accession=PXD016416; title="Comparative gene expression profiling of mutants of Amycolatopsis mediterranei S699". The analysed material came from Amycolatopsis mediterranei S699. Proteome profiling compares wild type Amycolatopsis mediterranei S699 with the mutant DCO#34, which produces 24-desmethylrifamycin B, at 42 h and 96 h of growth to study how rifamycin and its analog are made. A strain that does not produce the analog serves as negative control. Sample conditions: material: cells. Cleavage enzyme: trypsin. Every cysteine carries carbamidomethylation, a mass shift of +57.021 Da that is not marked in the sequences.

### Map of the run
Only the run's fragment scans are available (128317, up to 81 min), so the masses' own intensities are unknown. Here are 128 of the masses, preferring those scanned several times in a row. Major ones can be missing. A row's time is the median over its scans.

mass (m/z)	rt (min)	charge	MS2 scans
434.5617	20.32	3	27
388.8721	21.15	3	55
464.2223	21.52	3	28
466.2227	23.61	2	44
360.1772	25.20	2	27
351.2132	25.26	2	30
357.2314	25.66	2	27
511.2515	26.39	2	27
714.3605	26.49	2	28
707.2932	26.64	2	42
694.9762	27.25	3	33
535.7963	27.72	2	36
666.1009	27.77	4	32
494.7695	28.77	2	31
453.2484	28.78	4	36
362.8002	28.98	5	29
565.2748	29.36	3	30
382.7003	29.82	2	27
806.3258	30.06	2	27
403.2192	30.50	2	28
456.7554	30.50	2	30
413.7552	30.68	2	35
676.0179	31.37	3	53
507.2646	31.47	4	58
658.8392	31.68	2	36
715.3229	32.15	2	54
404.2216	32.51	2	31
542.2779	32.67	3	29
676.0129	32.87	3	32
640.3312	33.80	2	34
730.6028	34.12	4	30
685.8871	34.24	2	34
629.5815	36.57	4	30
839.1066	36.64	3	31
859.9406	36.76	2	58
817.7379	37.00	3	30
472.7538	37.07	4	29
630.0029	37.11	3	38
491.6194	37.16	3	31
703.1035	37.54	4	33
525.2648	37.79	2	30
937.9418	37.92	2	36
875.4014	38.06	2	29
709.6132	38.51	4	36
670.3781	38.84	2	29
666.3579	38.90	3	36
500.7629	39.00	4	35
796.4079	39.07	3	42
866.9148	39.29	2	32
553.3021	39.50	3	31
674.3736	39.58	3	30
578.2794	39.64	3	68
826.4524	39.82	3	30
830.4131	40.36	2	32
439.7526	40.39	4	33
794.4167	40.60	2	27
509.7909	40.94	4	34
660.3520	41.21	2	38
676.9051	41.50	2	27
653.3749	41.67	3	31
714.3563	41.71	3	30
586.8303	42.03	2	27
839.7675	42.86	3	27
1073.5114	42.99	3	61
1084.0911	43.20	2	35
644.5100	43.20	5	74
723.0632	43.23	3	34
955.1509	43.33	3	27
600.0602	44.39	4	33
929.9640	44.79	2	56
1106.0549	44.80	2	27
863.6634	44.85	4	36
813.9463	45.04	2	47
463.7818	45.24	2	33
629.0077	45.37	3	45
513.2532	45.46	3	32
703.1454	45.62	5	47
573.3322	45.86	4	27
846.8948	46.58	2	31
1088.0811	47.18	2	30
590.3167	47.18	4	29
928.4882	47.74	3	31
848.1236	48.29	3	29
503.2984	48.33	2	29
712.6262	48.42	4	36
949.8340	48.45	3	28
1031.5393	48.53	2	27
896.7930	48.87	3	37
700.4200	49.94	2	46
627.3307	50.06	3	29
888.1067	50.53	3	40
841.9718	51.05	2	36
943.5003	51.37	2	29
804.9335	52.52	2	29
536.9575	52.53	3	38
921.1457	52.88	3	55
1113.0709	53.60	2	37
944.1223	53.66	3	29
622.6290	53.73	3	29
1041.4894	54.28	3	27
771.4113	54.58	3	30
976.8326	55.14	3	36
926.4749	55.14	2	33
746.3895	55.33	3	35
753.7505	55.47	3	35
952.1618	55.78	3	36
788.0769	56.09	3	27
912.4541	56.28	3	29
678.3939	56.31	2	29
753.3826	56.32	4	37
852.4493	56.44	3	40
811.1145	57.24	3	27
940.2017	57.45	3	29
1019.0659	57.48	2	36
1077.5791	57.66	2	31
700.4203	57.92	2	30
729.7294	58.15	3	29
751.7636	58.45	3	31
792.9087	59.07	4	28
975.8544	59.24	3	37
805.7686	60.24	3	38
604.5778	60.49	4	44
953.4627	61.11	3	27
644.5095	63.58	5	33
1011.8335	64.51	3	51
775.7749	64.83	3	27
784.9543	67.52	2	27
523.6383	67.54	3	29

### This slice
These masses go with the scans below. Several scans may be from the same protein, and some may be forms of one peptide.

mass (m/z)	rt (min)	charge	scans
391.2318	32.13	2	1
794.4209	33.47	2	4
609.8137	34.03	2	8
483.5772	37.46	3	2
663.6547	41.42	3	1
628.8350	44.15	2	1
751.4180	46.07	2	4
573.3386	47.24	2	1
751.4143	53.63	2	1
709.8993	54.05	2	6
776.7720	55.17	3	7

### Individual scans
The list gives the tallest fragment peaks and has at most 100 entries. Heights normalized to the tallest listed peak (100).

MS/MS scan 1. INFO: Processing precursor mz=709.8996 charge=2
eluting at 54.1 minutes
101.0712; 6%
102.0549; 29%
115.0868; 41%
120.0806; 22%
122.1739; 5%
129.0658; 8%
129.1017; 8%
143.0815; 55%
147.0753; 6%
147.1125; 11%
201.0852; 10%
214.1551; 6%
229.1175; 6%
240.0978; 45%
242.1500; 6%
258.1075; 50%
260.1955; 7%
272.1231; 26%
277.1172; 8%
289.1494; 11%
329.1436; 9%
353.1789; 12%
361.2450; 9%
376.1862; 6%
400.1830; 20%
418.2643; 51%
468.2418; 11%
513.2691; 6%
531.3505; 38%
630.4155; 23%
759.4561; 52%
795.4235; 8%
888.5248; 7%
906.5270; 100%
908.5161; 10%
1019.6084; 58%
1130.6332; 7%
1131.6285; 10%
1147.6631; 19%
Top hit: AAEQLFEVLGTLK (0.99)
Peaks accounted for: 906.5270 y(8) | 1019.6084 y(9) | 143.0815 b(2) | 759.4561 y(7) | 418.2643 y(4) | 258.1075 int(EQ) | 240.0978 int(EQ-H2O) | 115.0868 a(2) | 531.3505 y(5) | 102.0549 imm(E) | 272.1231 b(3) | 630.4155 y(6) | 120.0806 imm(F) | 400.1830 b(4) | 1147.6631 y(10) | 147.1125 y(1) | 201.0852 int(AE) | 1131.6285 y(10)-NH3+i | 329.1436 int(AEQ) | 361.2450 y(3) | 129.1017 y(1)-H2O | 277.1172 int(FE) | 260.1955 y(2) | 888.5248 y(8)-H2O | 1130.6332 y(10)-NH3 | 214.1551 int(QL-CO) | 376.1862 int(FEV) | 229.1175 int(EV) | 242.1500 int(QL) | 513.2691 b(5) | 101.0712 imm(Q)

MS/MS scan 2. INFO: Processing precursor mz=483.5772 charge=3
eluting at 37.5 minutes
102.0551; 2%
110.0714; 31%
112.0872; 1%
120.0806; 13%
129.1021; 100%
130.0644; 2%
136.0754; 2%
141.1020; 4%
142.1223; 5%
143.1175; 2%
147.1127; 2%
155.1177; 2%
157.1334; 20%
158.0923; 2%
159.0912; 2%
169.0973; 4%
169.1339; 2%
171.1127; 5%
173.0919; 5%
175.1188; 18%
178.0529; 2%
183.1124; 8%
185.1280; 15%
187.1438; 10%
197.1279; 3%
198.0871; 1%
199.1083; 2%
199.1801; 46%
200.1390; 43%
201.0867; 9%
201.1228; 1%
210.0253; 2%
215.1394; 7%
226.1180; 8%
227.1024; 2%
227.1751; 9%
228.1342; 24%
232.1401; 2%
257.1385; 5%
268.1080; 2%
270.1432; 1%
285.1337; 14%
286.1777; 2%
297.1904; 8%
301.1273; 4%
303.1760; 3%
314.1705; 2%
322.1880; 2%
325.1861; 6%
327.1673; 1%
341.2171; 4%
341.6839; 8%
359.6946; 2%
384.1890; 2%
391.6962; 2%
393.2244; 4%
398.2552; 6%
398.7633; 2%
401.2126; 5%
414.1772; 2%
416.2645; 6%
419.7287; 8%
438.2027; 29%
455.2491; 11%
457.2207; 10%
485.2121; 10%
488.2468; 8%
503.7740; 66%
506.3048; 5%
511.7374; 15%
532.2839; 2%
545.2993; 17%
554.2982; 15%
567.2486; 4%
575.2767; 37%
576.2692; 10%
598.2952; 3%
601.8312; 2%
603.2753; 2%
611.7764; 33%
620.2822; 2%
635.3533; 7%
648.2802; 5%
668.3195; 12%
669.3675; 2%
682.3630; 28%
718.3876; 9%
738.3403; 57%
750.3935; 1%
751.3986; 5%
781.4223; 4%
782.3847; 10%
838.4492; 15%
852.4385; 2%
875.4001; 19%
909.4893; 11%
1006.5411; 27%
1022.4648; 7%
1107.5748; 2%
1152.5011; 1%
Top hit: LLAEFHYSSPER (0.99)
Peaks accounted for: 738.3403 y(6) | 199.1801 a(2) | 575.2767 y(5) | 611.7764 y(10)(2+) | 110.0714 imm(H) | 438.2027 y(7)(2+) | 875.4001 y(7) | 175.1188 y(1) | 511.7374 y(8)(2+) | 120.0806 imm(F) | 668.3195 y(11)(2+) | 485.2121 int(AEFH) | 227.1751 b(2) | 488.2468 y(4) | 1022.4648 y(8) | 401.2126 y(3) | 567.2486 y(9)-H2O(2+) | 314.1705 int(LAE) | 136.0754 imm(Y) | 102.0551 imm(E) | 158.0923 y(1)-NH3 | 414.1772 int(EFH) | 384.1890 y(3)-NH3 | 112.0872 imm(R-NH3)

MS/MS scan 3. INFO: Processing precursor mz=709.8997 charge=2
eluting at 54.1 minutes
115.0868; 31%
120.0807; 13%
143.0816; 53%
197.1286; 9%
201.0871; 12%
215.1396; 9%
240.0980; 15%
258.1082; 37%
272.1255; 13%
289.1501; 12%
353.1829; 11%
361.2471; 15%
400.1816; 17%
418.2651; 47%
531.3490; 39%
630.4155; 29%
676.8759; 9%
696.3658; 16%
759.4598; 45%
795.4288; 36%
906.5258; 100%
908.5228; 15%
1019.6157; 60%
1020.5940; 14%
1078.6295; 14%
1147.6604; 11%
The same precursor as scan 1 and at about the same time. Recurring here: scan 1's y(3), y(4), y(5), y(6), y(7), y(8), y(9) and y(10).
Top hit: AAEQLFEVLGTLK (0.99)
Peaks accounted for: 906.5258 y(8) | 1019.6157 y(9) | 143.0816 b(2) | 418.2651 y(4) | 759.4598 y(7) | 531.3490 y(5) | 258.1082 int(EQ) | 115.0868 a(2) | 630.4155 y(6) | 400.1816 b(4) | 361.2471 y(3) | 240.0980 int(EQ-H2O) | 272.1255 b(3) | 120.0807 imm(F) | 201.0871 int(AE) | 1147.6604 y(10) | 215.1396 int(TL) | 197.1286 int(TL-H2O)
Probable second peptide in the scan: IDLGLLVTGVTYR (2+), giving 696.3658 y(6) | 795.4288 y(7) | 908.5228 y(8) | 1078.6295 y(10)

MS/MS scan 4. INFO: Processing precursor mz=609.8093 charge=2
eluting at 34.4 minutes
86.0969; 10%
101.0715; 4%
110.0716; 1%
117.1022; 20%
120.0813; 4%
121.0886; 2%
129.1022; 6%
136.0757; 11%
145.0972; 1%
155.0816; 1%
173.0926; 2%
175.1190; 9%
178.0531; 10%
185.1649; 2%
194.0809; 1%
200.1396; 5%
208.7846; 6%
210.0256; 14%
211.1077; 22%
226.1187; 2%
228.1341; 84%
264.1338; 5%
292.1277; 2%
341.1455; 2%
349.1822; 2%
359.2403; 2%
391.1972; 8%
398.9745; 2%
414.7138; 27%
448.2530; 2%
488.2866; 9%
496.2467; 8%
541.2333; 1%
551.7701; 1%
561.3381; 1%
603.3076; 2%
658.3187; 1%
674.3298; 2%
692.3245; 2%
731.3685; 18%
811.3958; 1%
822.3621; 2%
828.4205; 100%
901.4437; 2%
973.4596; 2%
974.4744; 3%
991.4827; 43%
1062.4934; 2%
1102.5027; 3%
Top hit: VQYPGADEALR (0.99)
Peaks accounted for: 828.4205 y(8) | 228.1341 b(2) | 991.4827 y(9) | 414.7138 y(8)(2+) | 211.1077 b(2)-NH3 | 731.3685 y(7) | 136.0757 imm(Y) | 86.0969 imm(L/I) | 175.1190 y(1) | 488.2866 y(4) | 496.2467 y(9)(2+) | 391.1972 b(3) | 264.1338 int(QY-CO) | 200.1396 a(2) | 101.0715 imm(Q) | 603.3076 y(5) | 341.1455 int(PGAD) | 359.2403 y(3) | 292.1277 int(QY) | 226.1187 int(PGA) | 811.3958 y(8)-NH3 | 155.0816 int(PG)

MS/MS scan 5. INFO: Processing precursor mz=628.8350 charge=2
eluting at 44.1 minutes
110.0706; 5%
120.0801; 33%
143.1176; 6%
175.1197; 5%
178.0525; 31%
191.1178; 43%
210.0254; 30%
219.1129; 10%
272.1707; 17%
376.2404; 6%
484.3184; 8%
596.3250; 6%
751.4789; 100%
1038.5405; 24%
Top hit: AFDGDPGILVPR (0.90)
Peaks accounted for: 751.4789 y(7) | 191.1178 a(2) | 120.0801 imm(F) | 1038.5405 y(10) | 272.1707 y(2) | 219.1129 b(2) | 484.3184 y(4) | 376.2404 y(7)(2+) | 175.1197 y(1)

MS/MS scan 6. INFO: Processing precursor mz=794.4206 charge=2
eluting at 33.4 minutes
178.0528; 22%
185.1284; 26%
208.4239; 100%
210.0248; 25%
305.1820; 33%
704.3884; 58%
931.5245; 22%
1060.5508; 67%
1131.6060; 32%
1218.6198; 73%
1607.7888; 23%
Top hit: LAGQSAEQVNATLSAK (0.90)
Peaks accounted for: 1218.6198 y(12) | 1060.5508 y(10) | 704.3884 y(7) | 305.1820 y(3) | 1131.6060 y(11) | 185.1284 b(2) | 931.5245 y(9)

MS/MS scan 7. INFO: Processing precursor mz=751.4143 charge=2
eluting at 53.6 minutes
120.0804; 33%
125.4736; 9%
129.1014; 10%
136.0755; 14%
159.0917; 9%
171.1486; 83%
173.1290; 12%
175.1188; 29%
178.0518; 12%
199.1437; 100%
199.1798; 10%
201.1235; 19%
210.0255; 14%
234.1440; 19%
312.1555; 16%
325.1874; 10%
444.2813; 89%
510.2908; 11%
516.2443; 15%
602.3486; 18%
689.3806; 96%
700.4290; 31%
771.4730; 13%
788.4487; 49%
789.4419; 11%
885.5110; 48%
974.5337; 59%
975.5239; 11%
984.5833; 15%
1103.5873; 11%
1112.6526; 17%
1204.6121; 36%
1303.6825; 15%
Top hit: VVVTEWVSGTPLSK (0.99)
Peaks accounted for: 199.1437 b(2) | 689.3806 y(7) | 444.2813 y(4) | 171.1486 a(2) | 974.5337 y(9) | 788.4487 y(8) | 1204.6121 y(11) | 234.1440 y(2) | 201.1235 int(VT) | 602.3486 y(6) | 1303.6825 y(12) | 516.2443 int(VTEW) | 173.1290 int(VT-CO) | 510.2908 b(5)-H2O | 129.1014 y(1)-H2O | 159.0917 imm(W)

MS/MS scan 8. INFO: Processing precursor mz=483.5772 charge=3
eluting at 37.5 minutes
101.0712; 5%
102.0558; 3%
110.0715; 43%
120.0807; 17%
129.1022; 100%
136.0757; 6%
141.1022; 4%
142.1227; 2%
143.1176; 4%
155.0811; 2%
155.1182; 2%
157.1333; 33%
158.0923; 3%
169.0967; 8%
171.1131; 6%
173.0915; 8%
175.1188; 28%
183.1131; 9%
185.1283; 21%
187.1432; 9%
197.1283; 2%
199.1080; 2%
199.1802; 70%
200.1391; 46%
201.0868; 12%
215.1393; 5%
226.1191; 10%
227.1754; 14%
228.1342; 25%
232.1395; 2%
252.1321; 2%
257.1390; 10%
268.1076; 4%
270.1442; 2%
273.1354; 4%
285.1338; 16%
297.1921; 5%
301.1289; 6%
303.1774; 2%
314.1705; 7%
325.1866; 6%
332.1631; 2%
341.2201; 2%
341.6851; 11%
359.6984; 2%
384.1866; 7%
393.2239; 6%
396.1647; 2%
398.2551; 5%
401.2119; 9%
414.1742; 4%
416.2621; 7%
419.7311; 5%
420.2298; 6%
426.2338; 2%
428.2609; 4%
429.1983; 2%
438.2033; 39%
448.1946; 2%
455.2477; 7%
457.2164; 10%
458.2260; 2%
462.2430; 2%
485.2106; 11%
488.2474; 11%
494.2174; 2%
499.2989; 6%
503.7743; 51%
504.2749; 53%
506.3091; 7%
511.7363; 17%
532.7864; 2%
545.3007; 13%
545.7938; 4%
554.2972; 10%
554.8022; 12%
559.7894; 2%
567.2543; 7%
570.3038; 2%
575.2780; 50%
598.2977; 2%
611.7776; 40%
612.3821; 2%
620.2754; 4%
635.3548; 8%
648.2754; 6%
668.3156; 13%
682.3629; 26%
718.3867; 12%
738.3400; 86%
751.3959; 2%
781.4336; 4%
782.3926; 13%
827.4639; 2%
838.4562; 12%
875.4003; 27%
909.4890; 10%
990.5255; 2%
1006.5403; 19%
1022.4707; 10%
The same precursor as scan 2 and at about the same time. Recurring here: that scan's y(5), y(6), y(7), y(7)(2+), y(8), y(8)(2+), y(10)(2+) and y(11)(2+).
Top hit: LLAEFHYSSPER (0.99)
Peaks accounted for: 738.3400 y(6) | 199.1802 a(2) | 575.2780 y(5) | 110.0715 imm(H) | 611.7776 y(10)(2+) | 438.2033 y(7)(2+) | 175.1188 y(1) | 875.4003 y(7) | 511.7363 y(8)(2+) | 120.0807 imm(F) | 227.1754 b(2) | 668.3156 y(11)(2+) | 488.2474 y(4) | 485.2106 int(AEFH) | 1022.4707 y(8) | 401.2119 y(3) | 567.2543 y(9)-H2O(2+) | 314.1705 int(LAE) | 384.1866 y(3)-NH3 | 136.0757 imm(Y) | 414.1742 int(EFH) | 102.0558 imm(E) | 158.0923 y(1)-NH3 | 448.1946 int(FHY) | 396.1647 int(EFH-H2O) | 429.1983 y(7)-H2O(2+)

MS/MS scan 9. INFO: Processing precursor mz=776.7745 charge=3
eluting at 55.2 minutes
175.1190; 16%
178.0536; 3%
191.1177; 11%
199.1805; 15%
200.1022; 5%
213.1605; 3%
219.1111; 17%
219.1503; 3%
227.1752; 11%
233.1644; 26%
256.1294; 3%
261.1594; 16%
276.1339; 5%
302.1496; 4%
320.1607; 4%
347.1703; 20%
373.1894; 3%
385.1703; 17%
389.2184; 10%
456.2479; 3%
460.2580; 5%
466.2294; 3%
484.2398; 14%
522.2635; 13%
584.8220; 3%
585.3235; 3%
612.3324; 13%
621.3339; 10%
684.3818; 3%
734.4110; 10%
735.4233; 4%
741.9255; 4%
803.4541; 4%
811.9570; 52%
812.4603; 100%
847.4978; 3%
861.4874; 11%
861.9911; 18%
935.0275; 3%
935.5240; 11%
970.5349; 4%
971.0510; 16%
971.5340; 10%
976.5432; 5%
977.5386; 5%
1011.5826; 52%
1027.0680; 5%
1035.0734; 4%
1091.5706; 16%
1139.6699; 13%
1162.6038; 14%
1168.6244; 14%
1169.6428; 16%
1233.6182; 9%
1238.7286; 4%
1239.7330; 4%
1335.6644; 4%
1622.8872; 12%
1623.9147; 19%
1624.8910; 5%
Top hit: LFQAFVPGTEVKPLLAELAER (0.99)
Peaks accounted for: 812.4603 b(15)-NH3(2+) | 811.9570 y(15)(2+) | 1011.5826 y(9) | 233.1644 a(2) | 347.1703 int(FQA) | 1623.9147 b(15)-NH3 | 861.9911 y(16)(2+)+i | 385.1703 int(PGTE) | 175.1190 y(1) | 261.1594 b(2) | 199.1805 int(LL-CO) | 484.2398 int(PGTEV) | 1139.6699 y(10) | 612.3324 int(PGTEVK) | 1622.8872 y(15) | 227.1752 int(LL) | 861.4874 y(16)(2+) | 389.2184 b(3) | 200.1022 int(QA) | 276.1339 int(FQ) | 977.5386 b(18)(2+) | 460.2580 b(4) | 803.4541 b(7) | 1239.7330 y(11)+i | 1238.7286 y(11) | 970.5349 y(18)(2+) | 935.0275 y(17)(2+) | 847.4978 b(16)-H2O(2+) | 256.1294 int(PGT)
Probable second peptide in the scan: FATAADELLVAFER (2+), giving 219.1111 b(2) | 320.1607 b(3) | 522.2635 y(4) | 621.3339 y(5) | 976.5432 y(8) | 1091.5706 y(9) | 1162.6038 y(10)

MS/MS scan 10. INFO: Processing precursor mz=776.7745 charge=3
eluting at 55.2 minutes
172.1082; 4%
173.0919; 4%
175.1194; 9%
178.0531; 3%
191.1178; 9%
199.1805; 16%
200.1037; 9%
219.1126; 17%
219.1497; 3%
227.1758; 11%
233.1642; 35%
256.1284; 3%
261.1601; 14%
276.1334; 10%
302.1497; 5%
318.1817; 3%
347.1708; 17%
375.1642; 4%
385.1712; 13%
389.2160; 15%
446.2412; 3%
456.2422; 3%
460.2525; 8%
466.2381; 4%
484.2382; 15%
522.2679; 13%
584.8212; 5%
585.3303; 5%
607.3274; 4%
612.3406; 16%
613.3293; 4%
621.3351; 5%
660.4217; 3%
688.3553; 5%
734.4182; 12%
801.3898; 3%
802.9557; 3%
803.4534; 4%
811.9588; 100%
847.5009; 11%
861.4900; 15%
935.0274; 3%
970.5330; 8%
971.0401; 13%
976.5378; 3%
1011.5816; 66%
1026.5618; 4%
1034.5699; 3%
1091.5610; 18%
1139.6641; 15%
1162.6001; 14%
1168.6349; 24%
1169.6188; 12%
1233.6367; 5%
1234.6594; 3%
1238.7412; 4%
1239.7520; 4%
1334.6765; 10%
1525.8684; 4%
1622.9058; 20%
The same precursor as scan 9 and at about the same time. Shared peaks include scan 9's y(9), y(10), y(11), y(15), y(15)(2+), y(16)(2+), y(17)(2+) and y(18)(2+).
Top hit: LFQAFVPGTEVKPLLAELAER (0.99)
Peaks accounted for: 811.9588 y(15)(2+) | 1011.5816 y(9) | 233.1642 a(2) | 1622.9058 y(15) | 347.1708 int(FQA) | 199.1805 int(LL-CO) | 389.2160 b(3) | 1139.6641 y(10) | 484.2382 int(PGTEV) | 861.4900 y(16)(2+) | 261.1601 b(2) | 971.0401 y(18)(2+)+i | 385.1712 int(PGTE) | 227.1758 int(LL) | 847.5009 b(16)-H2O(2+) | 276.1334 int(FQ) | 175.1194 y(1) | 200.1037 int(QA) | 970.5330 y(18)(2+) | 460.2525 b(4) | 688.3553 y(6) | 1525.8684 y(14) | 607.3274 b(5) | 803.4534 b(7) | 1239.7520 y(11)+i | 1238.7412 y(11) | 172.1082 int(QA-CO) | 802.9557 y(15)-H2O(2+) | 256.1284 int(PGT) | 1034.5699 y(19)(2+) | 935.0274 y(17)(2+) | 318.1817 int(AFV) | 446.2412 int(QAFV)
Probable second peptide in the scan: FATAADELLVAFER (2+), giving 219.1126 b(2) | 522.2679 y(4) | 621.3351 y(5) | 734.4182 y(6) | 976.5378 y(8) | 1162.6001 y(10) | 1233.6367 y(11)

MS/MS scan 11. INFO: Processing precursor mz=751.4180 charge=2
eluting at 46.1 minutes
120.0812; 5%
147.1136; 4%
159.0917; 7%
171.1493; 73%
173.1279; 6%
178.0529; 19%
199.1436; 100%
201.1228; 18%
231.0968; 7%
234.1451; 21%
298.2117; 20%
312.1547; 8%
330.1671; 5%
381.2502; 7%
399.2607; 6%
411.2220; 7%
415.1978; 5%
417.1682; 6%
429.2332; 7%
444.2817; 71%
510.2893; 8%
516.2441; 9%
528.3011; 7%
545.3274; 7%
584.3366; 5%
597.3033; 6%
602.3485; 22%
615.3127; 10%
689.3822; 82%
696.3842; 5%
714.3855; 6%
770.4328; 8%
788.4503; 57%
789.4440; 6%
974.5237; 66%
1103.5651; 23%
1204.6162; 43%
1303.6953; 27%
Same precursor as scan 7, but 8 min earlier. Recurring here: scan 7's y(2), y(4), y(6), y(7), y(8), y(9), y(11) and y(12).
Top hit: VVVTEWVSGTPLSK (0.99)
Peaks accounted for: 199.1436 b(2) | 689.3822 y(7) | 171.1493 a(2) | 444.2817 y(4) | 974.5237 y(9) | 788.4503 y(8) | 1204.6162 y(11) | 1303.6953 y(12) | 1103.5651 y(10) | 602.3485 y(6) | 234.1451 y(2) | 298.2117 b(3) | 201.1228 int(VT) | 516.2441 int(VTEW) | 312.1547 int(VTE-H2O) | 510.2893 b(5)-H2O | 770.4328 y(8)-H2O | 231.0968 int(TE) | 429.2332 int(VVTE) | 381.2502 b(4)-H2O | 528.3011 b(5) | 159.0917 imm(W) | 545.3274 y(5) | 714.3855 b(6) | 399.2607 b(4) | 173.1279 int(VT-CO) | 415.1978 int(EWV) | 584.3366 y(6)-H2O | 330.1671 int(VTE) | 147.1136 y(1)

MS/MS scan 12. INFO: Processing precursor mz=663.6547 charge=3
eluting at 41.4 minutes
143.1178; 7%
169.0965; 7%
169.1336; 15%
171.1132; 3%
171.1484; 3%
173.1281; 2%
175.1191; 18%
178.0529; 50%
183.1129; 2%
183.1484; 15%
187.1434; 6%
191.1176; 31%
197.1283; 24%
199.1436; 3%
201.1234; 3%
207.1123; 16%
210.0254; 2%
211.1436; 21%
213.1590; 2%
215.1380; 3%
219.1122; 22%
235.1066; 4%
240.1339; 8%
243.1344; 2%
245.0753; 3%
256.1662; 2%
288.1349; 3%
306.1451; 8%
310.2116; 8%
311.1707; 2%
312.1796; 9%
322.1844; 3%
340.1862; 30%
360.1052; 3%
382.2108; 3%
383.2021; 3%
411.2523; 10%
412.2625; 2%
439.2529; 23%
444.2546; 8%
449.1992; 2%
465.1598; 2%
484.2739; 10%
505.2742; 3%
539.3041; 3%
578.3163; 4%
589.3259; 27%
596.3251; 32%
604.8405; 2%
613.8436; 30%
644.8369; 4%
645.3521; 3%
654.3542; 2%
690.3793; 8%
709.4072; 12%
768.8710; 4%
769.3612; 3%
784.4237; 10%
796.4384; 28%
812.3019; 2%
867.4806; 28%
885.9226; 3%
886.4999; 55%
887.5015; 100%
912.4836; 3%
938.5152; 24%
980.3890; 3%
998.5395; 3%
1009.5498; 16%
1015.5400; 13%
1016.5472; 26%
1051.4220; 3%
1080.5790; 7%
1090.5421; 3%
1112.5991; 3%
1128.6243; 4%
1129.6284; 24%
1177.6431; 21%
Top hit: FASFDDEPAAAASIGQVHR (0.99)
Peaks accounted for: 596.3251 y(5) | 191.1176 a(2) | 867.4806 y(8) | 796.4384 y(7) | 589.3259 y(12)(2+) | 938.5152 y(9) | 219.1122 b(2) | 1177.6431 y(12) | 175.1191 y(1) | 1009.5498 y(10) | 709.4072 y(6) | 411.2523 y(3) | 312.1796 y(2) | 240.1339 int(PAA) | 306.1451 b(3) | 1080.5790 y(11) | 644.8369 y(13)-H2O(2+) | 768.8710 y(15)(2+) | 288.1349 b(3)-H2O | 539.3041 y(4) | 1051.4220 b(10) | 505.2742 y(10)(2+) | 885.9226 y(17)(2+) | 980.3890 b(9) | 382.2108 int(PAAAA) | 360.1052 int(DDE) | 465.1598 int(SFDD) | 812.3019 b(7) | 311.1707 int(PAAA)
Probable second peptide in the scan: VPLEPVTTLAER (2+), giving 197.1283 b(2) | 310.2116 b(3) | 439.2529 b(4) | 690.3793 y(6) | 886.4999 y(8) | 1015.5400 y(9) | 1128.6243 y(10)

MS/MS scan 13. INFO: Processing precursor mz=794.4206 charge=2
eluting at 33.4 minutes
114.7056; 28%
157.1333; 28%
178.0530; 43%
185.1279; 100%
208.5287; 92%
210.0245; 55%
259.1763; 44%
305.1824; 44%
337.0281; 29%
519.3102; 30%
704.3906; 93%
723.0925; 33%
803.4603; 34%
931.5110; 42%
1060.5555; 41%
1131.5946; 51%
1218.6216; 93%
The same precursor as scan 6 and at about the same time. The peaks in common include scan 6's b(2), y(3), y(7), y(9), y(10), y(11) and y(12).
Top hit: LAGQSAEQVNATLSAK (0.99)
Peaks accounted for: 185.1279 b(2) | 1218.6216 y(12) | 704.3906 y(7) | 1131.5946 y(11) | 305.1824 y(3) | 931.5110 y(9) | 1060.5555 y(10) | 803.4603 y(8) | 519.3102 y(5) | 157.1333 a(2)

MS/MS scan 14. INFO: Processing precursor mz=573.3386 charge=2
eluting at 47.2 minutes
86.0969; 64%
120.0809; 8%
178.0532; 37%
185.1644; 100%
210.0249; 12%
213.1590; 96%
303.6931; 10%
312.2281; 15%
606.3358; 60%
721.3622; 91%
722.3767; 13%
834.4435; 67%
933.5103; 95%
Top hit: LVVIDFGGVAR (0.90)
Peaks accounted for: 185.1644 a(2) | 213.1590 b(2) | 933.5103 y(9) | 721.3622 y(7) | 834.4435 y(8) | 86.0969 imm(L/I) | 606.3358 y(6) | 312.2281 b(3) | 120.0809 imm(F)

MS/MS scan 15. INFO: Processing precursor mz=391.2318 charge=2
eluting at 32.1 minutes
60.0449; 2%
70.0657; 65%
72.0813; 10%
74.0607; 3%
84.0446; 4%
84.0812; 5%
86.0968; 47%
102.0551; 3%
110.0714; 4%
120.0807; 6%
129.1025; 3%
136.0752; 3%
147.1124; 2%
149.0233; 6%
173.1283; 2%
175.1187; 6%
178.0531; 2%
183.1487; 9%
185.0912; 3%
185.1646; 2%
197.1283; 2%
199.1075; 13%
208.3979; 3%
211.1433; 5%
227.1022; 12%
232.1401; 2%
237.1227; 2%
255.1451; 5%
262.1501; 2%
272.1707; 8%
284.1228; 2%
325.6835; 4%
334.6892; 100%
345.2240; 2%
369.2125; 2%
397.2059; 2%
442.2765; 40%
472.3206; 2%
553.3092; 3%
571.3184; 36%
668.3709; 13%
Top hit: LPEGIPR (0.99)
Peaks accounted for: 334.6892 y(6)(2+) | 70.0657 imm(P) | 86.0968 imm(L/I) | 442.2765 y(4) | 571.3184 y(5) | 199.1075 int(PE-CO) | 668.3709 y(6) | 227.1022 int(PE) | 183.1487 a(2) | 272.1707 y(2) | 175.1187 y(1) | 211.1433 b(2) | 255.1451 y(2)-NH3 | 325.6835 y(6)-H2O(2+) | 84.0446 imm(E-H2O) | 102.0551 imm(E) | 553.3092 y(5)-H2O | 397.2059 b(4) | 369.2125 a(4) | 284.1228 int(PEG)

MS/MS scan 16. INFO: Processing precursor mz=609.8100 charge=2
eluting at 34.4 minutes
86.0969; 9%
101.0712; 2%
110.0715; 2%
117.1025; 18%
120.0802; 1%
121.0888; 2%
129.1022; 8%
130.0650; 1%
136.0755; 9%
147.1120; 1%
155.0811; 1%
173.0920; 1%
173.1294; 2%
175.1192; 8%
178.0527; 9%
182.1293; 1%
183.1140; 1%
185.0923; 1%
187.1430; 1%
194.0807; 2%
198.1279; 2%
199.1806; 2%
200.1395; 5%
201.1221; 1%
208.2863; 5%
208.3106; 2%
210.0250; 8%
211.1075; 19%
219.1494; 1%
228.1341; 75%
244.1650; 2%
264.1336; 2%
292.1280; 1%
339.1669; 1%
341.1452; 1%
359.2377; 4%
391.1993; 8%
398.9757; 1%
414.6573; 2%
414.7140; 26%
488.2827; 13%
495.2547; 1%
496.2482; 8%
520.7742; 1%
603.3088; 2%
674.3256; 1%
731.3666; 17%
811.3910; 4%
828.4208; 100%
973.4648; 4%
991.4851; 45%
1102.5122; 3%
The same precursor as scan 4 and at about the same time. Recurring here: scan 4's y(3), y(4), y(5), y(7), y(8), y(8)(2+), y(9) and y(9)(2+).
Top hit: VQYPGADEALR (0.99)
Peaks accounted for: 828.4208 y(8) | 228.1341 b(2) | 991.4851 y(9) | 414.7140 y(8)(2+) | 211.1075 b(2)-NH3 | 731.3666 y(7) | 488.2827 y(4) | 86.0969 imm(L/I) | 136.0755 imm(Y) | 496.2482 y(9)(2+) | 175.1192 y(1) | 391.1993 b(3) | 200.1395 a(2) | 973.4648 y(9)-H2O | 811.3910 y(8)-NH3 | 359.2377 y(3) | 1102.5122 y(10)-NH3 | 101.0712 imm(Q) | 603.3088 y(5) | 264.1336 int(QY-CO) | 292.1280 int(QY) | 341.1452 int(PGAD) | 155.0811 int(PG)

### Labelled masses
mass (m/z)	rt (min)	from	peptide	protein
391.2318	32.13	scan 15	LPEGIPR	APH/ChoK family kinase (A0A9R0NSG1)
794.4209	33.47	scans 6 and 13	LAGQSAEQVNATLSAK	APH/ChoK family kinase (A0A9R0NSG1)
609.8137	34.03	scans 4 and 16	VQYPGADEALR	APH/ChoK family kinase (A0A9R0NSG1)
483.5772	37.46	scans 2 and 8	LLAEFHYSSPER	APH/ChoK family kinase (A0A9R0NSG1)
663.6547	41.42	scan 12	FASFDDEPAAAASIGQVHR	APH/ChoK family kinase (A0A9R0NSG1)
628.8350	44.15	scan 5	AFDGDPGILVPR	APH/ChoK family kinase (A0A9R0NSG1)
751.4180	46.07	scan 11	VVVTEWVSGTPLSK	APH/ChoK family kinase (A0A9R0NSG1)
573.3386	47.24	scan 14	LVVIDFGGVAR	APH/ChoK family kinase (A0A9R0NSG1)
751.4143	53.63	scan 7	VVVTEWVSGTPLSK	APH/ChoK family kinase (A0A9R0NSG1)
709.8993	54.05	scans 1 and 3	AAEQLFEVLGTLK	APH/ChoK family kinase (A0A9R0NSG1)
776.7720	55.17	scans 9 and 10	LFQAFVPGTEVKPLLAELAER	APH/ChoK family kinase (A0A9R0NSG1)

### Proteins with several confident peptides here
- Scans 1, 2, 3, 4, 5, 6, 7, 8, 9, 10, 11, 12, 13, 14, 15 and 16: 10 peptides of APH/ChoK family kinase (RAM_06295, A0A9R0NSG1). These scans cover residues 44-72, 132-150, 163-173, 185-205, 225-236, 244-257, 273-284 and 305-322 of its 446 residues.